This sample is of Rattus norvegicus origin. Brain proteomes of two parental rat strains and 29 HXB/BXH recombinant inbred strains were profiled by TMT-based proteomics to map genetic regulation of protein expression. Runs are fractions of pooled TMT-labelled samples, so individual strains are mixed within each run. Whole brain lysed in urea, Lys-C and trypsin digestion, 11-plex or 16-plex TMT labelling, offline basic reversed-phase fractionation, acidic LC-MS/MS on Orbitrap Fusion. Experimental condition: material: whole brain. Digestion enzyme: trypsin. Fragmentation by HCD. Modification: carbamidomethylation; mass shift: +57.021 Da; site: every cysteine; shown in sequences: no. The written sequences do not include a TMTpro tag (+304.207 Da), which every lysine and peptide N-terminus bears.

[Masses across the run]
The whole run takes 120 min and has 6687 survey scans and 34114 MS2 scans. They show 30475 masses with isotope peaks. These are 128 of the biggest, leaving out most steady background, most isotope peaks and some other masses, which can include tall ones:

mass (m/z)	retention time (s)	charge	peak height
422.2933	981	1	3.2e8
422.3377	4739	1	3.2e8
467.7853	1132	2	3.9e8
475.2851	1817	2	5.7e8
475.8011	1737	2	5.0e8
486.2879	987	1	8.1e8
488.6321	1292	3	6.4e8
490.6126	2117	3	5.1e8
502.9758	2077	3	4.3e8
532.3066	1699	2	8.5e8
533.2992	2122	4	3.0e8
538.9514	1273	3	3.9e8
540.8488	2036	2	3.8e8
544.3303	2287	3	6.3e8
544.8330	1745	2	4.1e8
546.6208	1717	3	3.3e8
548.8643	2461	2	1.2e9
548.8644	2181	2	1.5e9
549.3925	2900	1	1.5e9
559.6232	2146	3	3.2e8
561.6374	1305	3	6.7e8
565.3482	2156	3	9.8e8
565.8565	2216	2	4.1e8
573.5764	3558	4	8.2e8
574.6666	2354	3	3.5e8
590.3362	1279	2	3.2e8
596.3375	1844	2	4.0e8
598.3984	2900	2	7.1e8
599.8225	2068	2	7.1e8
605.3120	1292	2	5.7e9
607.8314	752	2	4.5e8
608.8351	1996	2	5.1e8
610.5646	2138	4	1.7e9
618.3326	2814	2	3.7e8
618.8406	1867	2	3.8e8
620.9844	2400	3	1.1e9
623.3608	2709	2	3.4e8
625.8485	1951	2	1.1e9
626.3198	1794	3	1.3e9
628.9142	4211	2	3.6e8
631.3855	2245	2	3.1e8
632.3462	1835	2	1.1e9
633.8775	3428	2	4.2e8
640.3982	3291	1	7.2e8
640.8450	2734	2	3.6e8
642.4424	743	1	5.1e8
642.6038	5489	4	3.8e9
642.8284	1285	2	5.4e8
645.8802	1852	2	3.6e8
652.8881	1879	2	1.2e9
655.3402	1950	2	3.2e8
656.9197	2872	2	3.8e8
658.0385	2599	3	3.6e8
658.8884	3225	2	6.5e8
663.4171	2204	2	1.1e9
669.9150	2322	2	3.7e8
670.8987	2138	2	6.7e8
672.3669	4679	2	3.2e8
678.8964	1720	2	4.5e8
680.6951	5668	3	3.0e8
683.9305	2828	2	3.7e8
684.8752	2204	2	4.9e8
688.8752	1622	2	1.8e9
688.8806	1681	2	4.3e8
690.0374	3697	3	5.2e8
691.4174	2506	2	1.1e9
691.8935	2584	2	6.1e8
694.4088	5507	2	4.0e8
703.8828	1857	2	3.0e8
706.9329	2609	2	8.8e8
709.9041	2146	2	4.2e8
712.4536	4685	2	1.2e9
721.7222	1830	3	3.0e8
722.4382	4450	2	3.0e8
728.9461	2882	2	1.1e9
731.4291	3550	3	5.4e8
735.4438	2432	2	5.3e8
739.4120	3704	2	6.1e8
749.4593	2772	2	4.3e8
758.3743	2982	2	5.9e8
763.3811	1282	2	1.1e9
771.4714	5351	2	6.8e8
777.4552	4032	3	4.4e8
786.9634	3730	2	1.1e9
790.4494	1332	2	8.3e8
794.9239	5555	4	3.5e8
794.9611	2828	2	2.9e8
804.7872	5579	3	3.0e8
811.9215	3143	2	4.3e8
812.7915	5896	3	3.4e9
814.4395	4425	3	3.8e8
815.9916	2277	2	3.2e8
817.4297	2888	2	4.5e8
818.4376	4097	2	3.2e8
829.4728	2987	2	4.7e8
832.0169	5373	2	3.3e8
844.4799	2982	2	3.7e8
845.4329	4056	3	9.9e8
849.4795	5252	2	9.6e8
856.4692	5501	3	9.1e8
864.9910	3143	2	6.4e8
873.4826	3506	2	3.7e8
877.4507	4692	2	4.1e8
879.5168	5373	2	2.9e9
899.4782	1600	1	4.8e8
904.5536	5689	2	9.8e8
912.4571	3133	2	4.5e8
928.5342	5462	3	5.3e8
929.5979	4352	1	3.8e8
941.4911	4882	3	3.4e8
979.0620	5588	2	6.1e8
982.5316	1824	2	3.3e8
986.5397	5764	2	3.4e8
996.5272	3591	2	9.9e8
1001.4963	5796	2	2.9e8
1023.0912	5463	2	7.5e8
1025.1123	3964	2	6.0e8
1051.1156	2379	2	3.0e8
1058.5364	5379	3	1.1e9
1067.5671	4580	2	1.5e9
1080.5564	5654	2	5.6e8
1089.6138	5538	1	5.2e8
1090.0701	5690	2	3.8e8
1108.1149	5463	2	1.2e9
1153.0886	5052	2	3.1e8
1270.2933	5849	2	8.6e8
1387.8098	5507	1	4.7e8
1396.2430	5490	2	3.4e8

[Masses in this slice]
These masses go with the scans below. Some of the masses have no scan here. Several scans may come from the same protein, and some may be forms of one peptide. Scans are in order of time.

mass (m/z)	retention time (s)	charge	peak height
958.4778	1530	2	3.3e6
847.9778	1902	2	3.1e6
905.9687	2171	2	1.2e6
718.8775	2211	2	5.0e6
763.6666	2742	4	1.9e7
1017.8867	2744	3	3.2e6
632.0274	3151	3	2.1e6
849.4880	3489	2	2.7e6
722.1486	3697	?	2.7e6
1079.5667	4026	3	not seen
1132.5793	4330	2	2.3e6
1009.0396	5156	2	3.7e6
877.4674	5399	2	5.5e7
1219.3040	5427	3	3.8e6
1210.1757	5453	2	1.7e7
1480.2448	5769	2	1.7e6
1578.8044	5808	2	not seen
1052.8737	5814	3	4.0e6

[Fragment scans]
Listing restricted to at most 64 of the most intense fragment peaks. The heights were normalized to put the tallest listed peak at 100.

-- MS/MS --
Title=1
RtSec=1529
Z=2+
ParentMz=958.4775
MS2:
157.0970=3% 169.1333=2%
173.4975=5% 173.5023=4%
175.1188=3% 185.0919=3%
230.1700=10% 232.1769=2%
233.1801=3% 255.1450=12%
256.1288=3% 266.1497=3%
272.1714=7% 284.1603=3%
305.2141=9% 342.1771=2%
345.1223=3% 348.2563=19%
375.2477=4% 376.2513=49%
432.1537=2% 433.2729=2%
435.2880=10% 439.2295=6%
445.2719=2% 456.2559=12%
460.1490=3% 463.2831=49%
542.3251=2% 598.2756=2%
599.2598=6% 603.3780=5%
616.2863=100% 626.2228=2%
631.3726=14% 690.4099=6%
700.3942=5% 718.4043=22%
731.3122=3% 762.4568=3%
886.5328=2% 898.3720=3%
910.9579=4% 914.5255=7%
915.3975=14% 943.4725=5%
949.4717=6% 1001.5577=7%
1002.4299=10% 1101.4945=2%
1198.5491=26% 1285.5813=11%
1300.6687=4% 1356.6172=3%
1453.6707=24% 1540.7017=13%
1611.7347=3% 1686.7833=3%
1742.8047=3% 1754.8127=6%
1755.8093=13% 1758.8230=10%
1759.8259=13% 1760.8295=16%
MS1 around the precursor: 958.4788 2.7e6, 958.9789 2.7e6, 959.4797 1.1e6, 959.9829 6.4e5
First choice: ASPASPVSPSDCPSPR [0.99]
From: SAM and SH3 domain containing 1 (Sash1, A0A8I6GLI1)
Identified fragments: y5+ at 616.2863 | b2+ at 463.2831 | b1+ at 376.2513 | y11+ at 1198.5491 | y14+ at 1453.6707 | b5+ at 718.4043 | a1+ at 348.2563 | b4+ at 631.3726 | y8+ at 915.3975 | y15+ at 1540.7017 | y2-NH3+ at 255.1450 | y4+ at 456.2559 | y12+ at 1285.5813 | y9+ at 1002.4299 | a2+ at 435.2880 | cleaved tag at 305.2141 | b7+ at 914.5255 | b8+ at 1001.5577 | y2+ at 272.1714 | a5+ at 690.4099 | y5-NH3+ at 599.2598 | y4-NH3+ at 439.2295 | precursor-H2O++ at 949.4717 | b5-H2O+ at 700.3942 | a4+ at 603.3780 | b11+ at 1300.6687 | y8-NH3+ at 898.3720 | y1+ at 175.1188 | internal SPA at 256.1288 | y13+ at 1356.6172 | y6+ at 731.3122 | internal SP-CO at 157.0970 | internal SP at 185.0919 | internal CPS at 345.1223 | internal SPV at 284.1603 | internal PSDC at 460.1490 | internal SPV-H2O at 266.1497 | y10+ at 1101.4945 | a7+ at 886.5328 | y3-NH3+ at 342.1771 | b2-H2O+ at 445.2719 | y5-H2O+ at 598.2756 | b3-H2O+ at 542.3251

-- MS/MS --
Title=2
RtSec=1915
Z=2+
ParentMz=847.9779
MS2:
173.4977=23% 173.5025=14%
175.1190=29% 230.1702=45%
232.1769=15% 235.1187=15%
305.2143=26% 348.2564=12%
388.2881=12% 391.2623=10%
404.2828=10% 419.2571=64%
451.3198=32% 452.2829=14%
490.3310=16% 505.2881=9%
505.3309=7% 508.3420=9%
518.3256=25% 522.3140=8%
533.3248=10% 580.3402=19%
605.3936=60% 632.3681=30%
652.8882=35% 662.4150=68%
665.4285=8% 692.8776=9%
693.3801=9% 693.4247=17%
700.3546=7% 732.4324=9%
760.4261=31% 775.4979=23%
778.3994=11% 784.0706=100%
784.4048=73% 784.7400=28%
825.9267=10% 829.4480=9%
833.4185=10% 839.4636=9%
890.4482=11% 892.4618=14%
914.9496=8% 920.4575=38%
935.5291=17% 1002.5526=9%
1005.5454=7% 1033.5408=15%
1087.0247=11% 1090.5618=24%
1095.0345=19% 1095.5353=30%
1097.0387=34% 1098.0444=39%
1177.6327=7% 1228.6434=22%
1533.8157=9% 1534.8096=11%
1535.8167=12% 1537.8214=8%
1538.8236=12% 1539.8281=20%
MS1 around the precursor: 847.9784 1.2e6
First choice: NVNQCLGPGK [0.99]
From: Very low-density lipoprotein receptor (Vldlr, P98166)
Identified fragments: y4+ at 662.4150 | b1+ at 419.2571 | y3+ at 605.3936 | b5+ at 920.4575 | y1+ at 451.3198 | b4+ at 760.4261 | b3+ at 632.3681 | cleaved tag at 305.2143 | b2+ at 518.3256 | b7+ at 1090.5618 | y5+ at 775.4979 | y6+ at 935.5291 | a2+ at 490.3310 | b6+ at 1033.5408 | a5+ at 892.4618 | a1+ at 391.2623 | precursor-NH3++ at 839.4636 | y2+ at 508.3420 | a4+ at 732.4324 | a6+ at 1005.5454 | y8+ at 1177.6327

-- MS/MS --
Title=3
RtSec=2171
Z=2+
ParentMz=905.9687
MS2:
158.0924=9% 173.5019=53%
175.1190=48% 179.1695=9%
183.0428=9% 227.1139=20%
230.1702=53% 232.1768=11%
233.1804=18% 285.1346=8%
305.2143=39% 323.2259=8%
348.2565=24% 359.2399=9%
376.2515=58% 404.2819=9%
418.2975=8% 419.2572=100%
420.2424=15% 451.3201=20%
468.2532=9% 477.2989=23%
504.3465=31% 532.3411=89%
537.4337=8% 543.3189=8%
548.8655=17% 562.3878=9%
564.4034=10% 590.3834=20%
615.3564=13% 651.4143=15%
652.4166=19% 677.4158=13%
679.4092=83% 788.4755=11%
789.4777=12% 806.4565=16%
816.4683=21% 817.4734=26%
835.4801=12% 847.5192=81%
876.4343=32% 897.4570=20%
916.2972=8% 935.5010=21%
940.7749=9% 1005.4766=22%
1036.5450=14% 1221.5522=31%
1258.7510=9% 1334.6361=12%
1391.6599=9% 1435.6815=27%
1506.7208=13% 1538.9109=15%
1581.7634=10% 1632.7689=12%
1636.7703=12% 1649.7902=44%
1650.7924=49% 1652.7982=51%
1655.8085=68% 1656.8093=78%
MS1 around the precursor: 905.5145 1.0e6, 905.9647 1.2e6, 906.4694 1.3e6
First choice: ATLSEETCQQLAR [0.99]
From: 3',5'-cyclic-AMP phosphodiesterase 4A (Pde4a, P54748)
Identified fragments: b1+ at 376.2515 | y1+ at 175.1190 | cleaved tag at 305.2143 | y7+ at 876.4343 | y10+ at 1221.5522 | y12+ at 1435.6815 | a1+ at 348.2565 | b2+ at 477.2989 | y8+ at 1005.4766 | b6+ at 935.5010 | precursor-NH3++ at 897.4570 | b3+ at 590.3834 | b5+ at 806.4565 | b7+ at 1036.5450 | b4+ at 677.4158 | y5+ at 615.3564 | y11+ at 1334.6361 | y3+ at 359.2399 | a3+ at 562.3878 | y1-NH3+ at 158.0924

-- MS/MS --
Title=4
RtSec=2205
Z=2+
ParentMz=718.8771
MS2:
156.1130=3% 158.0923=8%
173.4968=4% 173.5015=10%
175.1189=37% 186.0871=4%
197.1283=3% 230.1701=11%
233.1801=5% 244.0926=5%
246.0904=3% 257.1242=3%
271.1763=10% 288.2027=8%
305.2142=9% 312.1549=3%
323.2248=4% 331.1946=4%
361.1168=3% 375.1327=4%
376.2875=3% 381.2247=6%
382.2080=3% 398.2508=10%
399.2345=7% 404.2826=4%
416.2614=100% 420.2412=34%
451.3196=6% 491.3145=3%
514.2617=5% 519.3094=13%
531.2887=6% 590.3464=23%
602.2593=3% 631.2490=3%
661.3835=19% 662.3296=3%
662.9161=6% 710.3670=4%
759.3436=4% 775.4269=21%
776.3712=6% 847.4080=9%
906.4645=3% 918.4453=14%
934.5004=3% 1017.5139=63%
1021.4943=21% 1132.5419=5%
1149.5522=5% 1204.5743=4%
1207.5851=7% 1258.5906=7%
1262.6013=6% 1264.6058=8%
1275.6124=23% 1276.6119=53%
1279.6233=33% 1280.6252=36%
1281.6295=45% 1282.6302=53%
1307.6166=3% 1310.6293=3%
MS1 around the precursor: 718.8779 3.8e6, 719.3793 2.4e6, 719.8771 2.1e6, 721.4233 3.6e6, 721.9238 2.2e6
First choice: DVAANMDQIR [0.99]
From: SAM and SH3 domain containing 1 (Sash1, A0A8I6GLI1)
Identified fragments: y3+ at 416.2614 | y9+ at 1017.5139 | y1+ at 175.1189 | b1+ at 420.2412 | b3+ at 590.3464 | b7+ at 1021.4943 | b5+ at 775.4269 | b4+ at 661.3835 | y8+ at 918.4453 | b2+ at 519.3094 | y3-H2O+ at 398.2508 | y2-NH3+ at 271.1763 | cleaved tag at 305.2142 | y7+ at 847.4080 | y2+ at 288.2027 | y1-NH3+ at 158.0923 | y3-NH3+ at 399.2345 | y4+ at 531.2887 | y6+ at 776.3712 | y4-NH3+ at 514.2617 | internal DQ at 244.0926 | b8+ at 1149.5522 | y6-NH3+ at 759.3436 | precursor-NH3++ at 710.3670 | internal MDQ at 375.1327 | internal AN at 186.0871 | internal NMD at 361.1168 | internal AAN at 257.1242 | a2+ at 491.3145 | internal NM at 246.0904 | y5+ at 662.3296 | b6+ at 906.4645

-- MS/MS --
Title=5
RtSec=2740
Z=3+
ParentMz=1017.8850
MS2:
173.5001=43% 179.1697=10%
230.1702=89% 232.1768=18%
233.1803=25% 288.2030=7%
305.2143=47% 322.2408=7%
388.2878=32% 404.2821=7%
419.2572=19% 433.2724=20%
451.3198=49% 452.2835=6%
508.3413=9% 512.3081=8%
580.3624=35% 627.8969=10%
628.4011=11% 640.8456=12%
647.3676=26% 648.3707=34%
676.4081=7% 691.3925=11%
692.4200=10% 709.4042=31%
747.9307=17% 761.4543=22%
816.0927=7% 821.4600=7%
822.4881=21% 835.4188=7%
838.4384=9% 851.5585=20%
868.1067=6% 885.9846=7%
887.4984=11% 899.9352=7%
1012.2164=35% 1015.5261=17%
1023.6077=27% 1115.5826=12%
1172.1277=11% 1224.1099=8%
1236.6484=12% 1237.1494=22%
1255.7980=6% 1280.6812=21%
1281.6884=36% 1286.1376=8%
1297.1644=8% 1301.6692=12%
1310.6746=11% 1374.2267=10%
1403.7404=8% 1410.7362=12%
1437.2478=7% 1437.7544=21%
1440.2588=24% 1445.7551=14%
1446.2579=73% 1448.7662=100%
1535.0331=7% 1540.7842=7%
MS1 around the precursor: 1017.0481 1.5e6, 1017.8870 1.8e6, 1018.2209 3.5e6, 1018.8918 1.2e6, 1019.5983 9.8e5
First choice: NKGDEEEEEEKLEEK [0.99]
From: Calnexin (Canx, P35565)
Identified fragments: y1+ at 451.3198 | cleaved tag at 305.2143 | b6+ at 1281.6884 | y2+ at 580.3624 | precursor-NH3+++ at 1012.2164 | y3+ at 709.4042 | b4+ at 1023.6077 | b13++ M+1 at 1237.1494 | y4+ at 822.4881 | b2+ at 851.5585 | b1+ at 419.2572 | y7-H2O++ at 747.9307 | b11++ at 1115.5826 | b13++ at 1236.6484 | b7+ at 1410.7362 | y5++ M+1 at 628.4011 | b12++ at 1172.1277 | y3-H2O+ at 691.3925 | y6++ at 692.4200 | y5++ at 627.8969 | b4++ at 512.3081 | y9++ at 885.9846 | y8++ at 821.4600

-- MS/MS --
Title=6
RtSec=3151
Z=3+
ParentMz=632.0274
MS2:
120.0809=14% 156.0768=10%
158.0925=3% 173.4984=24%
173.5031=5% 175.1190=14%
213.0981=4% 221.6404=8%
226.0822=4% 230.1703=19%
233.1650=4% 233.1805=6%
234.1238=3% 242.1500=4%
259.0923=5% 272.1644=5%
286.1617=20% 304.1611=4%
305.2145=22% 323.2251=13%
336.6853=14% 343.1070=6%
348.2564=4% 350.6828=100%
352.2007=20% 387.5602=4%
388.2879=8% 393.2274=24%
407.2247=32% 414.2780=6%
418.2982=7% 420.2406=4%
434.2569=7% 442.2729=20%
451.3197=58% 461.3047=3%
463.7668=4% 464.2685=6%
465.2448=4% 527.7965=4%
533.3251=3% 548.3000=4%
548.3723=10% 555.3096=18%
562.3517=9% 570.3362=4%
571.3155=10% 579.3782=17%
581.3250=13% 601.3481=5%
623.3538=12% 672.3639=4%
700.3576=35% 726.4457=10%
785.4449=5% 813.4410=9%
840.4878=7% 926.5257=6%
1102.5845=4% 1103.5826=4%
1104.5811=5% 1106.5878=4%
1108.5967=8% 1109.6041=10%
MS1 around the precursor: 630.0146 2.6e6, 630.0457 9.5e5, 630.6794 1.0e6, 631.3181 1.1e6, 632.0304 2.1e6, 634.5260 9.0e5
First choice: HEEILQNFQK [0.99]
From: CAP-Gly domain-containing linker protein 1 (Clip1, Q9JK25)
Identified fragments: b3++ at 350.6828 | y1+ at 451.3197 | b3+ at 700.3576 | b4++ at 407.2247 | cleaved tag at 305.2145 | b1+ at 442.2729 | b2++ at 286.1617 | y2+ at 579.3782 | imm(F) at 120.0809 | y3+ at 726.4457 | b2+ at 571.3155 | b4+ at 813.4410 | y2-NH3+ at 562.3517 | b1++ at 221.6404 | y4+ at 840.4878 | a1+ at 414.2780 | b5+ at 926.5257 | internal EE at 259.0923 | a4+ at 785.4449 | a3+ at 672.3639 | internal LQ at 242.1500 | b5++ at 463.7668 | b6++ at 527.7965

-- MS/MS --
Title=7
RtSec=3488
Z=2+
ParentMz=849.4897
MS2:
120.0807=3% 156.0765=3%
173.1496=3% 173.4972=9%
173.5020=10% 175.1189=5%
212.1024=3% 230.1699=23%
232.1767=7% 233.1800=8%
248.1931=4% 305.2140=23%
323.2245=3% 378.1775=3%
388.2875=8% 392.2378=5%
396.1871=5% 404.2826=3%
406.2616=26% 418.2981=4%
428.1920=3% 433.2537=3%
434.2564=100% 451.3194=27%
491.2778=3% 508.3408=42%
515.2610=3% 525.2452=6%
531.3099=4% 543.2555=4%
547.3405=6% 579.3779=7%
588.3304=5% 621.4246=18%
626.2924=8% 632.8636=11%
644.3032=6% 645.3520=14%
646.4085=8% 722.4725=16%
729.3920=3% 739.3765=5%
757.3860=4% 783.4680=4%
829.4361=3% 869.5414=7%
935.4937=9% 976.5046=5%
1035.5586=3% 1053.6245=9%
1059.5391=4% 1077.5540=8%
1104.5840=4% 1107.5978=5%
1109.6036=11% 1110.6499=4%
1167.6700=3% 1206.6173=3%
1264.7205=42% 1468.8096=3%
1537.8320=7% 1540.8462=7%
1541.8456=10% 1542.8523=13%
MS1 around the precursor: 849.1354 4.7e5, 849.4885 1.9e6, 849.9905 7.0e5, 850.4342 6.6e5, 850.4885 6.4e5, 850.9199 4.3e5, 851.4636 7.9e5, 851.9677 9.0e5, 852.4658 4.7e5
First choice: EPGGPSFTIGK [0.99]
From: Glutamate receptor ionotropic, NMDA 2B (Grin2b, Q00960)
Identified fragments: b1+ at 434.2564 | y2+ at 508.3408 | y10+ at 1264.7205 | y1+ at 451.3194 | a1+ at 406.2616 | cleaved tag at 305.2140 | y3+ at 621.4246 | y4+ at 722.4725 | b4+ at 645.3520 | y10++ at 632.8636 | y7+ at 1053.6245 | b8+ at 1077.5540 | y5+ at 869.5414 | b3+ at 588.3304 | b7+ at 976.5046 | internal PGGPS at 396.1871 | y8+ at 1110.6499 | b2+ at 531.3099 | b8-H2O+ at 1059.5391 | internal PGGPSF at 543.2555 | internal PGG at 212.1024 | y9+ at 1167.6700 | b6+ at 829.4361 | imm(F) at 120.0807

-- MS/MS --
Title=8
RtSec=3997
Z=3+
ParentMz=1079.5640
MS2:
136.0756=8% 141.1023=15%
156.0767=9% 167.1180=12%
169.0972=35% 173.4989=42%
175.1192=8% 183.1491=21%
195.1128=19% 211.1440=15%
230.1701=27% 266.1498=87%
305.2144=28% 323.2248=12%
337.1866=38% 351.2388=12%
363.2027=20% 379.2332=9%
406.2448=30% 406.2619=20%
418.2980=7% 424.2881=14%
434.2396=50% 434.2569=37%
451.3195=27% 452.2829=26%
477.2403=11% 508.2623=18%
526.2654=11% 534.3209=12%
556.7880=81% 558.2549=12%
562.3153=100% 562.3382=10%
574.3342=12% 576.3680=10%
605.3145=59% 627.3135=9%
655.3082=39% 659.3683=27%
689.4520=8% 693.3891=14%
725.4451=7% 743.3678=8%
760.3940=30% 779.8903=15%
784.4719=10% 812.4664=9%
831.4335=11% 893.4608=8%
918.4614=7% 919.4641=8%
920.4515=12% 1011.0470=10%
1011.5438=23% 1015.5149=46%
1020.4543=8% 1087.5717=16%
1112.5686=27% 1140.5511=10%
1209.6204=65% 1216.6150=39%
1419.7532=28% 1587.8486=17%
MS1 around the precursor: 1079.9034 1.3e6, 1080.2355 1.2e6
First choice: EQPPPAYEPPAPAPAPLPPPSAPSVQSSR [0.99]
From: Secretory carrier-associated membrane protein (Scamp3, E9PTW1)
Identified fragments: b2+ at 562.3153 | internal PPA at 266.1498 | y11++ at 556.7880 | y12+ at 1209.6204 | y12++ at 605.3145 | internal PPAPA at 434.2396 | y10+ at 1015.5149 | b8+ at 1216.6150 | internal PPPAYE at 655.3082 | internal PAPA at 337.1866 | b1+ at 434.2569 | internal PA at 169.0972 | y7+ at 760.3940 | y14+ at 1419.7532 | cleaved tag at 305.2144 | b3+ at 659.3683 | y11+ at 1112.5686 | y21++ M+1 at 1011.5438 | internal PL-CO at 183.1491 | internal PPPA at 363.2027 | a1+ at 406.2619 | internal PP at 195.1128 | y10++ at 508.2623 | y16+ at 1587.8486 | b7+ at 1087.5717 | internal PA-CO at 141.1023 | internal PL at 211.1440 | internal PP-CO at 167.1180 | a2+ at 534.3209 | internal PPAYE at 558.2549 | y8+ at 831.4335 | internal PPPAY at 526.2654 | y4+ at 477.2403 | y21++ at 1011.0470 | internal PAPL at 379.2332 | y9+ M+1 at 919.4641 | y1+ at 175.1192 | imm(Y) at 136.0756 | y7-NH3+ at 743.3678 | y9+ at 918.4614

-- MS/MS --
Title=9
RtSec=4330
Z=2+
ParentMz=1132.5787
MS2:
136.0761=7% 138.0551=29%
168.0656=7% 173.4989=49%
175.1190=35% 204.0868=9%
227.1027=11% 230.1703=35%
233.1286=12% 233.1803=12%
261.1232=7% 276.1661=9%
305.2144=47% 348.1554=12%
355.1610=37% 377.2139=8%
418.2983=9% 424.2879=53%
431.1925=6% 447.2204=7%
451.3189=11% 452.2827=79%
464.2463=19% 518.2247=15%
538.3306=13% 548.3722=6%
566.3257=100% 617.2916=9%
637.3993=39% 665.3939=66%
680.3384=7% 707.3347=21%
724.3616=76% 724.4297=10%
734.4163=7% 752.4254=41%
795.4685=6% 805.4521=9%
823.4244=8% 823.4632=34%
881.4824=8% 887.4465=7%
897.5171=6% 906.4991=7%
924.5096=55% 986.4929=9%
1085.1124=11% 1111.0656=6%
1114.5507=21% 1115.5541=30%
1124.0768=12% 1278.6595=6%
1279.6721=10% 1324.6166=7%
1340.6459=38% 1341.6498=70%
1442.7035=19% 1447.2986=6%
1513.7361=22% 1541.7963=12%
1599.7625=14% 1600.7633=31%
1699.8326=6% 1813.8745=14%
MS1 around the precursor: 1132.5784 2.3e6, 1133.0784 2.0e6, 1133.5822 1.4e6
First choice: FNVSATPEQYVPYSTTR [0.99]
From: NADH dehydrogenase [ubiquinone] 1 alpha subcomplex subunit 12 (Ndufa12, F1LXA0)
Identified fragments: b2+ at 566.3257 | b1+ at 452.2827 | y6+ at 724.3616 | b3+ at 665.3939 | b6+ at 924.5096 | a1+ at 424.2879 | cleaved tag at 305.2144 | b4+ at 752.4254 | a3+ at 637.3993 | y11+ at 1340.6459 | internal PEQ at 355.1610 | y1+ at 175.1190 | b5+ at 823.4632 | y6-NH3+ at 707.3347 | y9+ at 1114.5507 | y4+ at 464.2463 | internal PEQY at 518.2247 | y14+ at 1599.7625 | a2+ at 538.3306 | internal PYS at 348.1554 | internal PY-CO at 233.1286 | internal PE at 227.1027 | a4+ at 724.4297 | b5-H2O+ at 805.4521 | y2+ at 276.1661 | internal PEQYV at 617.2916 | y8+ at 986.4929 | y7+ at 823.4244 | y3+ at 377.2139 | imm(Y) at 136.0761 | b4-H2O+ at 734.4163 | y4-NH3+ at 447.2204 | b6-H2O+ at 906.4991 | internal PY at 261.1232 | a5+ at 795.4685 | b9+ at 1278.6595

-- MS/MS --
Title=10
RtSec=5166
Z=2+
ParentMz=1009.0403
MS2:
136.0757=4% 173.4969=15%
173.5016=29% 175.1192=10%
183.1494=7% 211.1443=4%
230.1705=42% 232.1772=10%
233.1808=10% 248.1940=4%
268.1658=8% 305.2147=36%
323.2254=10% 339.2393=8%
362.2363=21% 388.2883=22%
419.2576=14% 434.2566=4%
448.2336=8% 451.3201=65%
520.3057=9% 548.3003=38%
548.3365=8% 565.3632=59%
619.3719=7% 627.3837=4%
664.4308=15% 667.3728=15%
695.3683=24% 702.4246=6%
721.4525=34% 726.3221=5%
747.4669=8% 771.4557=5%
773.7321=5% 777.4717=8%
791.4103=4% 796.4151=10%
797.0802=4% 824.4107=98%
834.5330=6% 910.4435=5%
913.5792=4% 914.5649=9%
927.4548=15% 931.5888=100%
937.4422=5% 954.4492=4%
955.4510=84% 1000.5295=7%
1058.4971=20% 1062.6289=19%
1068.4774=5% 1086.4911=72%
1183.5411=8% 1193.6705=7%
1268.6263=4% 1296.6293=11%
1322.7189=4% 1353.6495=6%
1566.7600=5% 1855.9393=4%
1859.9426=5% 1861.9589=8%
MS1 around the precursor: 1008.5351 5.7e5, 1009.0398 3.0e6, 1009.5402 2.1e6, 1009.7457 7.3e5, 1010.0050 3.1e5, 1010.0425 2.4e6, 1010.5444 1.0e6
First choice: GGEFEMMPLGVNK [0.99]
From: Murinoglobulin-1 (Mug1, Q03626)
Identified fragments: y6+ at 931.5888 | b5+ at 824.4107 | b6+ at 955.4510 | b7+ at 1086.4911 | y1+ at 451.3201 | y2+ at 565.3632 | b3+ at 548.3003 | cleaved tag at 305.2147 | y4+ at 721.4525 | b4+ at 695.3683 | b1+ at 362.2363 | a7+ at 1058.4971 | y7+ at 1062.6289 | a6+ at 927.4548 | a4+ at 667.3728 | y3+ at 664.4308 | b2+ at 419.2576 | b9+ at 1296.6293 | a5+ at 796.4151 | a3+ at 520.3057 | y6-NH3+ at 914.5649 | y2-NH3+ at 548.3365 | internal PLG at 268.1658 | b8+ at 1183.5411 | internal PL-CO at 183.1494 | precursor-NH3++ at 1000.5295 | y8+ at 1193.6705 | y5+ at 834.5330 | b10+ at 1353.6495 | b12+ at 1566.7600 | b7-H2O+ at 1068.4774 | b6-H2O+ at 937.4422 | internal PL at 211.1443 | y9+ at 1322.7189 | a9+ at 1268.6263

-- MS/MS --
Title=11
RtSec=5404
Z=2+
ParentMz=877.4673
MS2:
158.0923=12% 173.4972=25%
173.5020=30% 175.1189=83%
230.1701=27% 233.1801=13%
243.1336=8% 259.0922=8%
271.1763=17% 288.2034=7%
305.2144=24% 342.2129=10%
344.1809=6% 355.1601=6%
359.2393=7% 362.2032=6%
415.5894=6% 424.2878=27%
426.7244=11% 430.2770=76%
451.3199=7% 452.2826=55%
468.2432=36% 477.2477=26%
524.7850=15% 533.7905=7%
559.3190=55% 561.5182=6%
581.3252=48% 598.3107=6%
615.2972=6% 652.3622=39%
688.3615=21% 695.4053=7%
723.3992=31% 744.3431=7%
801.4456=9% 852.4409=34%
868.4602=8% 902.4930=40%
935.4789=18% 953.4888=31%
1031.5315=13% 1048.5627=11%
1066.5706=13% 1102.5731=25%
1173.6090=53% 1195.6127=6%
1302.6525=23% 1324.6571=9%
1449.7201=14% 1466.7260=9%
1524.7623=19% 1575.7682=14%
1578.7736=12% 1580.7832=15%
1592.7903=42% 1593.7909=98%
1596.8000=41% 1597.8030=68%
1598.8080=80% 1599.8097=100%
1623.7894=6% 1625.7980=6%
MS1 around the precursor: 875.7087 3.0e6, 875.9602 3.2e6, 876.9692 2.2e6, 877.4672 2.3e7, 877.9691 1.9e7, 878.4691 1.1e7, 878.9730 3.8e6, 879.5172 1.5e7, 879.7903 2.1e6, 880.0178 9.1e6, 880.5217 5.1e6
First choice: FEAAETLEEAALR [0.99]
From: Kinesin light chain 1 (Klc1, P37285)
Identified fragments: y1+ at 175.1189 | y4+ at 430.2770 | y5+ at 559.3190 | b1+ at 452.2826 | y11+ at 1173.6090 | b2+ at 581.3252 | y8+ at 902.4930 | b3+ at 652.3622 | b5+ at 852.4409 | b4+ at 723.3992 | b6+ at 953.4888 | a1+ at 424.2878 | y10+ at 1102.5731 | cleaved tag at 305.2144 | y12+ at 1302.6525 | y6+ at 688.3615 | b6-H2O+ at 935.4789 | y2-NH3+ at 271.1763 | y9+ at 1031.5315 | b7+ at 1066.5706 | y1-NH3+ at 158.0923 | b7-H2O+ at 1048.5627 | y3-NH3+ at 342.2129 | b11+ at 1466.7260 | y7+ at 801.4456 | b9+ at 1324.6571 | internal LE at 243.1336 | internal EE at 259.0922 | precursor-H2O++ at 868.4602 | y2+ at 288.2034 | a4+ at 695.4053 | y3+ at 359.2393 | internal ETL at 344.1809 | b8+ at 1195.6127

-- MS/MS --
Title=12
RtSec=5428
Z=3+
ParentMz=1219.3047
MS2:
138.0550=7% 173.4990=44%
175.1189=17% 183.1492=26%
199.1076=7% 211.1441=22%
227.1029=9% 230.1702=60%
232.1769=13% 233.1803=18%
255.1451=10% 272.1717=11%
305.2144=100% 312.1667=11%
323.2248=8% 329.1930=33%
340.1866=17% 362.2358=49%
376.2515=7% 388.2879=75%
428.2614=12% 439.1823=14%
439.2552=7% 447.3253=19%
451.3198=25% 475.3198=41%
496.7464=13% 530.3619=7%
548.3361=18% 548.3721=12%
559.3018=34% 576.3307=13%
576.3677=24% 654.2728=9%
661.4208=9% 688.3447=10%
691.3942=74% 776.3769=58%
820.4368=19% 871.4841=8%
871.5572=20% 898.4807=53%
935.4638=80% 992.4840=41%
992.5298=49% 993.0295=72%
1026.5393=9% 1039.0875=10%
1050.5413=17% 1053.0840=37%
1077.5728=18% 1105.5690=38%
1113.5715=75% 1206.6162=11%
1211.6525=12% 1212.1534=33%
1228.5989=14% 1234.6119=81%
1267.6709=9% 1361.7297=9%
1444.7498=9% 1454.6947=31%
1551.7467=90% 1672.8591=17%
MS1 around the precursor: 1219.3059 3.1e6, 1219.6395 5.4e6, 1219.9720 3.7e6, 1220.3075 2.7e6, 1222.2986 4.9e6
First choice: GLTDEDGLEPIIDKPPEDSQPLEMVGPR [0.99]
From: Inter-alpha-trypsin inhibitor heavy chain H1 (Itih1, B2RYM3)
Identified fragments: cleaved tag at 305.2144 | y14+ at 1551.7467 | b9+ at 1234.6119 | b6+ at 935.4638 | y10+ at 1113.5715 | b4+ at 691.3942 | y15++ M+1 at 993.0295 | y14++ at 776.3769 | y8+ at 898.4807 | y15++ at 992.5298 | b1+ at 362.2358 | b2+ at 475.3198 | b7+ at 992.4840 | b8+ at 1105.5690 | b14++ at 1053.0840 | y5+ at 559.3018 | y3+ at 329.1930 | y19++ M+1 at 1212.1534 | y13+ at 1454.6947 | internal PI-CO at 183.1492 | b3+ at 576.3677 | internal PI at 211.1441 | internal PIIDK at 871.5572 | a2+ at 447.3253 | b5+ at 820.4368 | a8+ at 1077.5728 | internal DK at 548.3361 | b13+ at 1672.8591 | internal LEP at 340.1866 | y1+ at 175.1189 | y11+ at 1228.5989 | internal PPED at 439.1823 | y19++ at 1211.6525 | a3+ at 548.3721 | y4+ at 428.2614 | a9+ at 1206.6162 | y3-NH3+ at 312.1667 | y2+ at 272.1717 | y2-NH3+ at 255.1451 | y6+ at 688.3447 | b11+ at 1444.7498 | y20-NH3++ at 1267.6709 | internal IDK at 661.4208 | internal EP at 227.1029 | y9+ at 1026.5393 | internal PPEDSQ at 654.2728 | internal KP at 530.3619 | internal EP-CO at 199.1076 | internal PIID at 439.2552

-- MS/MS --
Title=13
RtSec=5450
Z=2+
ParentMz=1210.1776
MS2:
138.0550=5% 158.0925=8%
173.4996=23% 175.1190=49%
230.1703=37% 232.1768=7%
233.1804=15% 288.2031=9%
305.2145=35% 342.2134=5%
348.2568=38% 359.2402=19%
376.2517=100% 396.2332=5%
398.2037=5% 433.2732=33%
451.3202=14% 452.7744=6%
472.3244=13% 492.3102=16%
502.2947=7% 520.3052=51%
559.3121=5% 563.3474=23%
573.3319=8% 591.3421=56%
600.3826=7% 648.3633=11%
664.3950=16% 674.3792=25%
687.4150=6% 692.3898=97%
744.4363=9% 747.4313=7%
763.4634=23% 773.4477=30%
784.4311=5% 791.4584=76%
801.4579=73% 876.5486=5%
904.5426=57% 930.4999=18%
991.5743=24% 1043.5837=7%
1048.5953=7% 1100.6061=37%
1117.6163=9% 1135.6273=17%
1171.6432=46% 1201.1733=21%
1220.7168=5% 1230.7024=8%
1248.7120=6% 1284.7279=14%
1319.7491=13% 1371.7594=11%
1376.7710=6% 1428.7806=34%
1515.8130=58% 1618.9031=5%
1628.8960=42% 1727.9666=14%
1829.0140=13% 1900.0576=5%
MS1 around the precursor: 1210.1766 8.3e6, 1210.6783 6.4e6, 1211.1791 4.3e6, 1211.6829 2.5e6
First choice: AGSATVLSGSIAGLEGGSQLALR [0.99]
From: Unconventional myosin-XVIIIa (Myo18a, A0A8I6A163)
Identified fragments: b1+ at 376.2517 | b5+ at 692.3898 | b6+ at 791.4584 | y8+ at 801.4579 | y16+ at 1515.8130 | b7+ at 904.5426 | b4+ at 591.3421 | b3+ at 520.3052 | y1+ at 175.1190 | y12+ at 1171.6432 | y17+ at 1628.8960 | a1+ at 348.2568 | y11+ at 1100.6061 | cleaved tag at 305.2145 | y15+ at 1428.7806 | b2+ at 433.2732 | b6-H2O+ at 773.4477 | b5-H2O+ at 674.3792 | b8+ at 991.5743 | a6+ at 763.4634 | a4+ at 563.3474 | precursor-H2O++ at 1201.1733 | y3+ at 359.2402 | y9+ at 930.4999 | b10+ at 1135.6273 | a3+ at 492.3102 | a5+ at 664.3950 | y13+ at 1284.7279 | y18+ at 1727.9666 | y19+ at 1829.0140 | y4+ at 472.3244 | b12+ at 1319.7491 | y14+ at 1371.7594 | y2+ at 288.2031 | y7+ at 744.4363 | b10-H2O+ at 1117.6163 | b11-H2O+ at 1230.7024 | b4-H2O+ at 573.3319 | y1-NH3+ at 158.0925 | b3-H2O+ at 502.2947 | y5+ at 600.3826 | b9+ at 1048.5953 | y10+ at 1043.5837 | b11+ at 1248.7120 | b13+ at 1376.7710 | y6+ at 687.4150 | y3-NH3+ at 342.2134 | a7+ at 876.5486 | y20+ at 1900.0576 | b15+ at 1618.9031 | a11+ at 1220.7168 | y8-NH3+ at 784.4311

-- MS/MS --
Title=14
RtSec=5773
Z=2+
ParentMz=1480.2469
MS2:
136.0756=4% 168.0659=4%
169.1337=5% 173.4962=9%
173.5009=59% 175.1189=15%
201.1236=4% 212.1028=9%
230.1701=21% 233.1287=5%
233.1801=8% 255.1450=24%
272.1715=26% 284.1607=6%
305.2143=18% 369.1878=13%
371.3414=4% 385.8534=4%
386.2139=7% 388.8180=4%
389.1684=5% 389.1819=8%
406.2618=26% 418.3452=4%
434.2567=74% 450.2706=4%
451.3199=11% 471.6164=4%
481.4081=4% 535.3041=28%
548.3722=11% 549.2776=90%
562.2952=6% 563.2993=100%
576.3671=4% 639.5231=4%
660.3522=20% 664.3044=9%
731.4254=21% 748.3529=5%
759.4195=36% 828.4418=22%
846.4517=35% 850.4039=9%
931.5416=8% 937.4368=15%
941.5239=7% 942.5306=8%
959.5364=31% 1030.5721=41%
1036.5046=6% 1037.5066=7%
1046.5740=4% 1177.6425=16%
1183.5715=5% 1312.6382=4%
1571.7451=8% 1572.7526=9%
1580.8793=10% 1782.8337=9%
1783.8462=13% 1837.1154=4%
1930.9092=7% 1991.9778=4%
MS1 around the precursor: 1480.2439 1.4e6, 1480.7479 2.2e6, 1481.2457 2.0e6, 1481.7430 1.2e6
First choice: EEPVSLAFPNPYQFVSSVDYNPR [0.99]
From: Adhesion G protein-coupled receptor L1 (Adgrl1, O88917)
Identified fragments: b2+ at 563.2993 | y4+ at 549.2776 | b1+ at 434.2567 | b7+ at 1030.5721 | b4+ at 759.4195 | b5+ at 846.4517 | b6+ at 959.5364 | a2+ at 535.3041 | a1+ at 406.2618 | y2+ at 272.1715 | y2-NH3+ at 255.1450 | b5-H2O+ at 828.4418 | a4+ at 731.4254 | b3+ at 660.3522 | cleaved tag at 305.2143 | b8+ at 1177.6425 | y1+ at 175.1189 | y8+ at 937.4368 | y3-NH3+ at 369.1878 | y15+ M+1 at 1783.8462 | y13+ M+1 at 1572.7526 | y5+ at 664.3044 | y15+ at 1782.8337 | internal PN at 212.1028 | y7+ at 850.4039 | a6+ at 931.5416 | internal PYQ at 389.1819 | y13+ at 1571.7451 | y3+ at 386.2139 | b6-H2O+ at 941.5239 | y9+ M+1 at 1037.5066 | y9+ at 1036.5046 | internal PVS at 284.1607 | y10+ at 1183.5715 | internal SSVD at 389.1684 | imm(Y) at 136.0756 | internal SL at 201.1236

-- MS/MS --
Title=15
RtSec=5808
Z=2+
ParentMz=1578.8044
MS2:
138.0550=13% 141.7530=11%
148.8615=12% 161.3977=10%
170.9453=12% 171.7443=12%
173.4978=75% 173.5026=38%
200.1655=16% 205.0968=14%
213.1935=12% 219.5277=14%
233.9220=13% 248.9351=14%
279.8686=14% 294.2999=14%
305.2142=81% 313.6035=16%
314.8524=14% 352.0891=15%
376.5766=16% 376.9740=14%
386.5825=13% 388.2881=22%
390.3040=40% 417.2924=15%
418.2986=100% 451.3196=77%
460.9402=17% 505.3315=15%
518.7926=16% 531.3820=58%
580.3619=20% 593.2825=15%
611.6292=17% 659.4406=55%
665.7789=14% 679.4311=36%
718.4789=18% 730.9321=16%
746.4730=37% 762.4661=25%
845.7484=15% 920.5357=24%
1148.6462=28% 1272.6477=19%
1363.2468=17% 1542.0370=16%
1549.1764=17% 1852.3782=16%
First choice: ILQSSSEVGYDAM[Oxidation]LGDFVNMVEK [0.60] or ILQSSSEVGYDAMLGDFVNM[Oxidation]VEK [0.30]
Same sequence; the site is what is uncertain.
From: 60 kDa heat shock protein, mitochondrial (Hspd1, P63039)
Identified fragments (top candidate): b1+ at 418.2986 | cleaved tag at 305.2142 | y1+ at 451.3196 | b2+ at 531.3820 | b3+ at 659.4406 | a1+ at 390.3040 | b4+ at 746.4730 | y3+ at 679.4311 | b8+ at 1148.6462 | b6+ at 920.5357 | y2+ at 580.3619 | a4+ at 718.4789

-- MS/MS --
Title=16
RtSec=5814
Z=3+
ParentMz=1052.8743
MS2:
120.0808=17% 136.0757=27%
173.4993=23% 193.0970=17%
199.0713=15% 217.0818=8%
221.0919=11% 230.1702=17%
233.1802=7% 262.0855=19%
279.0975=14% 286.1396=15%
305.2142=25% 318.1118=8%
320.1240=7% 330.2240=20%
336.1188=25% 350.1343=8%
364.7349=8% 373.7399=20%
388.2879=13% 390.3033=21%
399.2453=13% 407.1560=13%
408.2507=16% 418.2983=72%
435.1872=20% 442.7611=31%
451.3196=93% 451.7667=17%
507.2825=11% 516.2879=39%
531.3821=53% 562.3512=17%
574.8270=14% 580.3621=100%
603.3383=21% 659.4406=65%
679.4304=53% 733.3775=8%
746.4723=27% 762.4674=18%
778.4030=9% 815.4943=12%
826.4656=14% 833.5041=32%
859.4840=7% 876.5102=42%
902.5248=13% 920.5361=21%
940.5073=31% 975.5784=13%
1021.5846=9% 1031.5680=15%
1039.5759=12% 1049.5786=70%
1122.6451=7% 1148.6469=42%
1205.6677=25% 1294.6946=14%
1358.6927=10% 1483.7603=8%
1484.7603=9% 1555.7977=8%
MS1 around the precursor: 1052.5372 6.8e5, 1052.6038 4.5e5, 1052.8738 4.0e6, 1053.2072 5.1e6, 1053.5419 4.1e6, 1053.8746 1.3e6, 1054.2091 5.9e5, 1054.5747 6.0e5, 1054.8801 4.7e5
First choice: ILQSSSEVGYDAMLGDFVNM[Oxidation]VEK [0.99]
From: 60 kDa heat shock protein, mitochondrial (Hspd1, P63039)
Identified fragments: y2+ at 580.3621 | y1+ at 451.3196 | b1+ at 418.2983 | b7+ at 1049.5786 | b3+ at 659.4406 | y3+ at 679.4304 | b2+ at 531.3821 | y5-CH4SO+ at 876.5102 | b8+ at 1148.6469 | b5+ at 833.5041 | y5+ at 940.5073 | b4+ at 746.4723 | imm(Y) at 136.0757 | cleaved tag at 305.2142 | b9+ at 1205.6677 | internal GYD at 336.1188 | b6+ at 920.5361 | a1+ at 390.3033 | internal VGYD at 435.1872 | internal NM[Oxidation] at 262.0855 | y4-CH4SO+ at 762.4674 | internal GY-CO at 193.0970 | imm(F) at 120.0808 | y2-H2O+ at 562.3512 | internal SE-H2O at 199.0713 | internal EVG at 286.1396 | b7-H2O+ at 1031.5680 | internal YD at 279.0975 | y4+ at 826.4656 | y9-CH4SO+ at 1294.6946 | b6-H2O+ at 902.5248 | y6-CH4SO+ at 975.5784 | internal GYDA at 407.1560 | y6+ at 1039.5759 | b5-H2O+ at 815.4943 | internal GY at 221.0919 | y9+ at 1358.6927 | a7+ at 1021.5846 | b11+ M+1 at 1484.7603 | internal YDA at 350.1343 | internal SE at 217.0818 | internal DAM at 318.1118 | b11+ at 1483.7603 | internal GDF at 320.1240 | y7-CH4SO+ at 1122.6451

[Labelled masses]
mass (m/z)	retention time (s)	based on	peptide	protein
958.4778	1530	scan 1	ASPASPVSPSDCPSPR	Sash1
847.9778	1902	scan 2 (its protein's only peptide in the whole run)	NVNQCLGPGK	Vldlr (rests on one peptide)
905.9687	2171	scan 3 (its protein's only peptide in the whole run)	ATLSEETCQQLAR	Pde4a (rests on one peptide)
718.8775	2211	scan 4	DVAANMDQIR	Sash1
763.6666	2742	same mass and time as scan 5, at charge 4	NKGDEEEEEEKLEEK	Canx
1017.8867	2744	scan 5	NKGDEEEEEEKLEEK	Canx
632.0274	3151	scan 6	HEEILQNFQK	Clip1
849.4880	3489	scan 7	EPGGPSFTIGK	Grin2b
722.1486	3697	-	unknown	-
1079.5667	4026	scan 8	EQPPPAYEPPAPAPAPLPPPSAPSVQSSR	Scamp3
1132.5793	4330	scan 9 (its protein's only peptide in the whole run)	FNVSATPEQYVPYSTTR	Ndufa12 (rests on one peptide)
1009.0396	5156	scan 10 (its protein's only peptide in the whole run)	GGEFEMMPLGVNK	Mug1 (rests on one peptide)
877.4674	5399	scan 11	FEAAETLEEAALR	Klc1
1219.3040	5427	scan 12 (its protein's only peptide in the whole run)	GLTDEDGLEPIIDKPPEDSQPLEMVGPR	Itih1 (rests on one peptide)
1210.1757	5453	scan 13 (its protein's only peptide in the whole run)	AGSATVLSGSIAGLEGGSQLALR	Myo18a (rests on one peptide)
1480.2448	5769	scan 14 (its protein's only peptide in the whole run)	EEPVSLAFPNPYQFVSSVDYNPR	Adgrl1 (rests on one peptide)
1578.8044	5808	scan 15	ILQSSSEVGYDAM[Oxidation]LGDFVNMVEK (site uncertain)	Hspd1
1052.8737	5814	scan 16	ILQSSSEVGYDAMLGDFVNM[Oxidation]VEK	Hspd1

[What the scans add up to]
- Scans 1 and 4: 2 peptides of SAM and SH3 domain containing 1 (Sash1, A0A8I6GLI1). These scans cover residues 1174-1189 and 1290-1299 of its 1397 residues.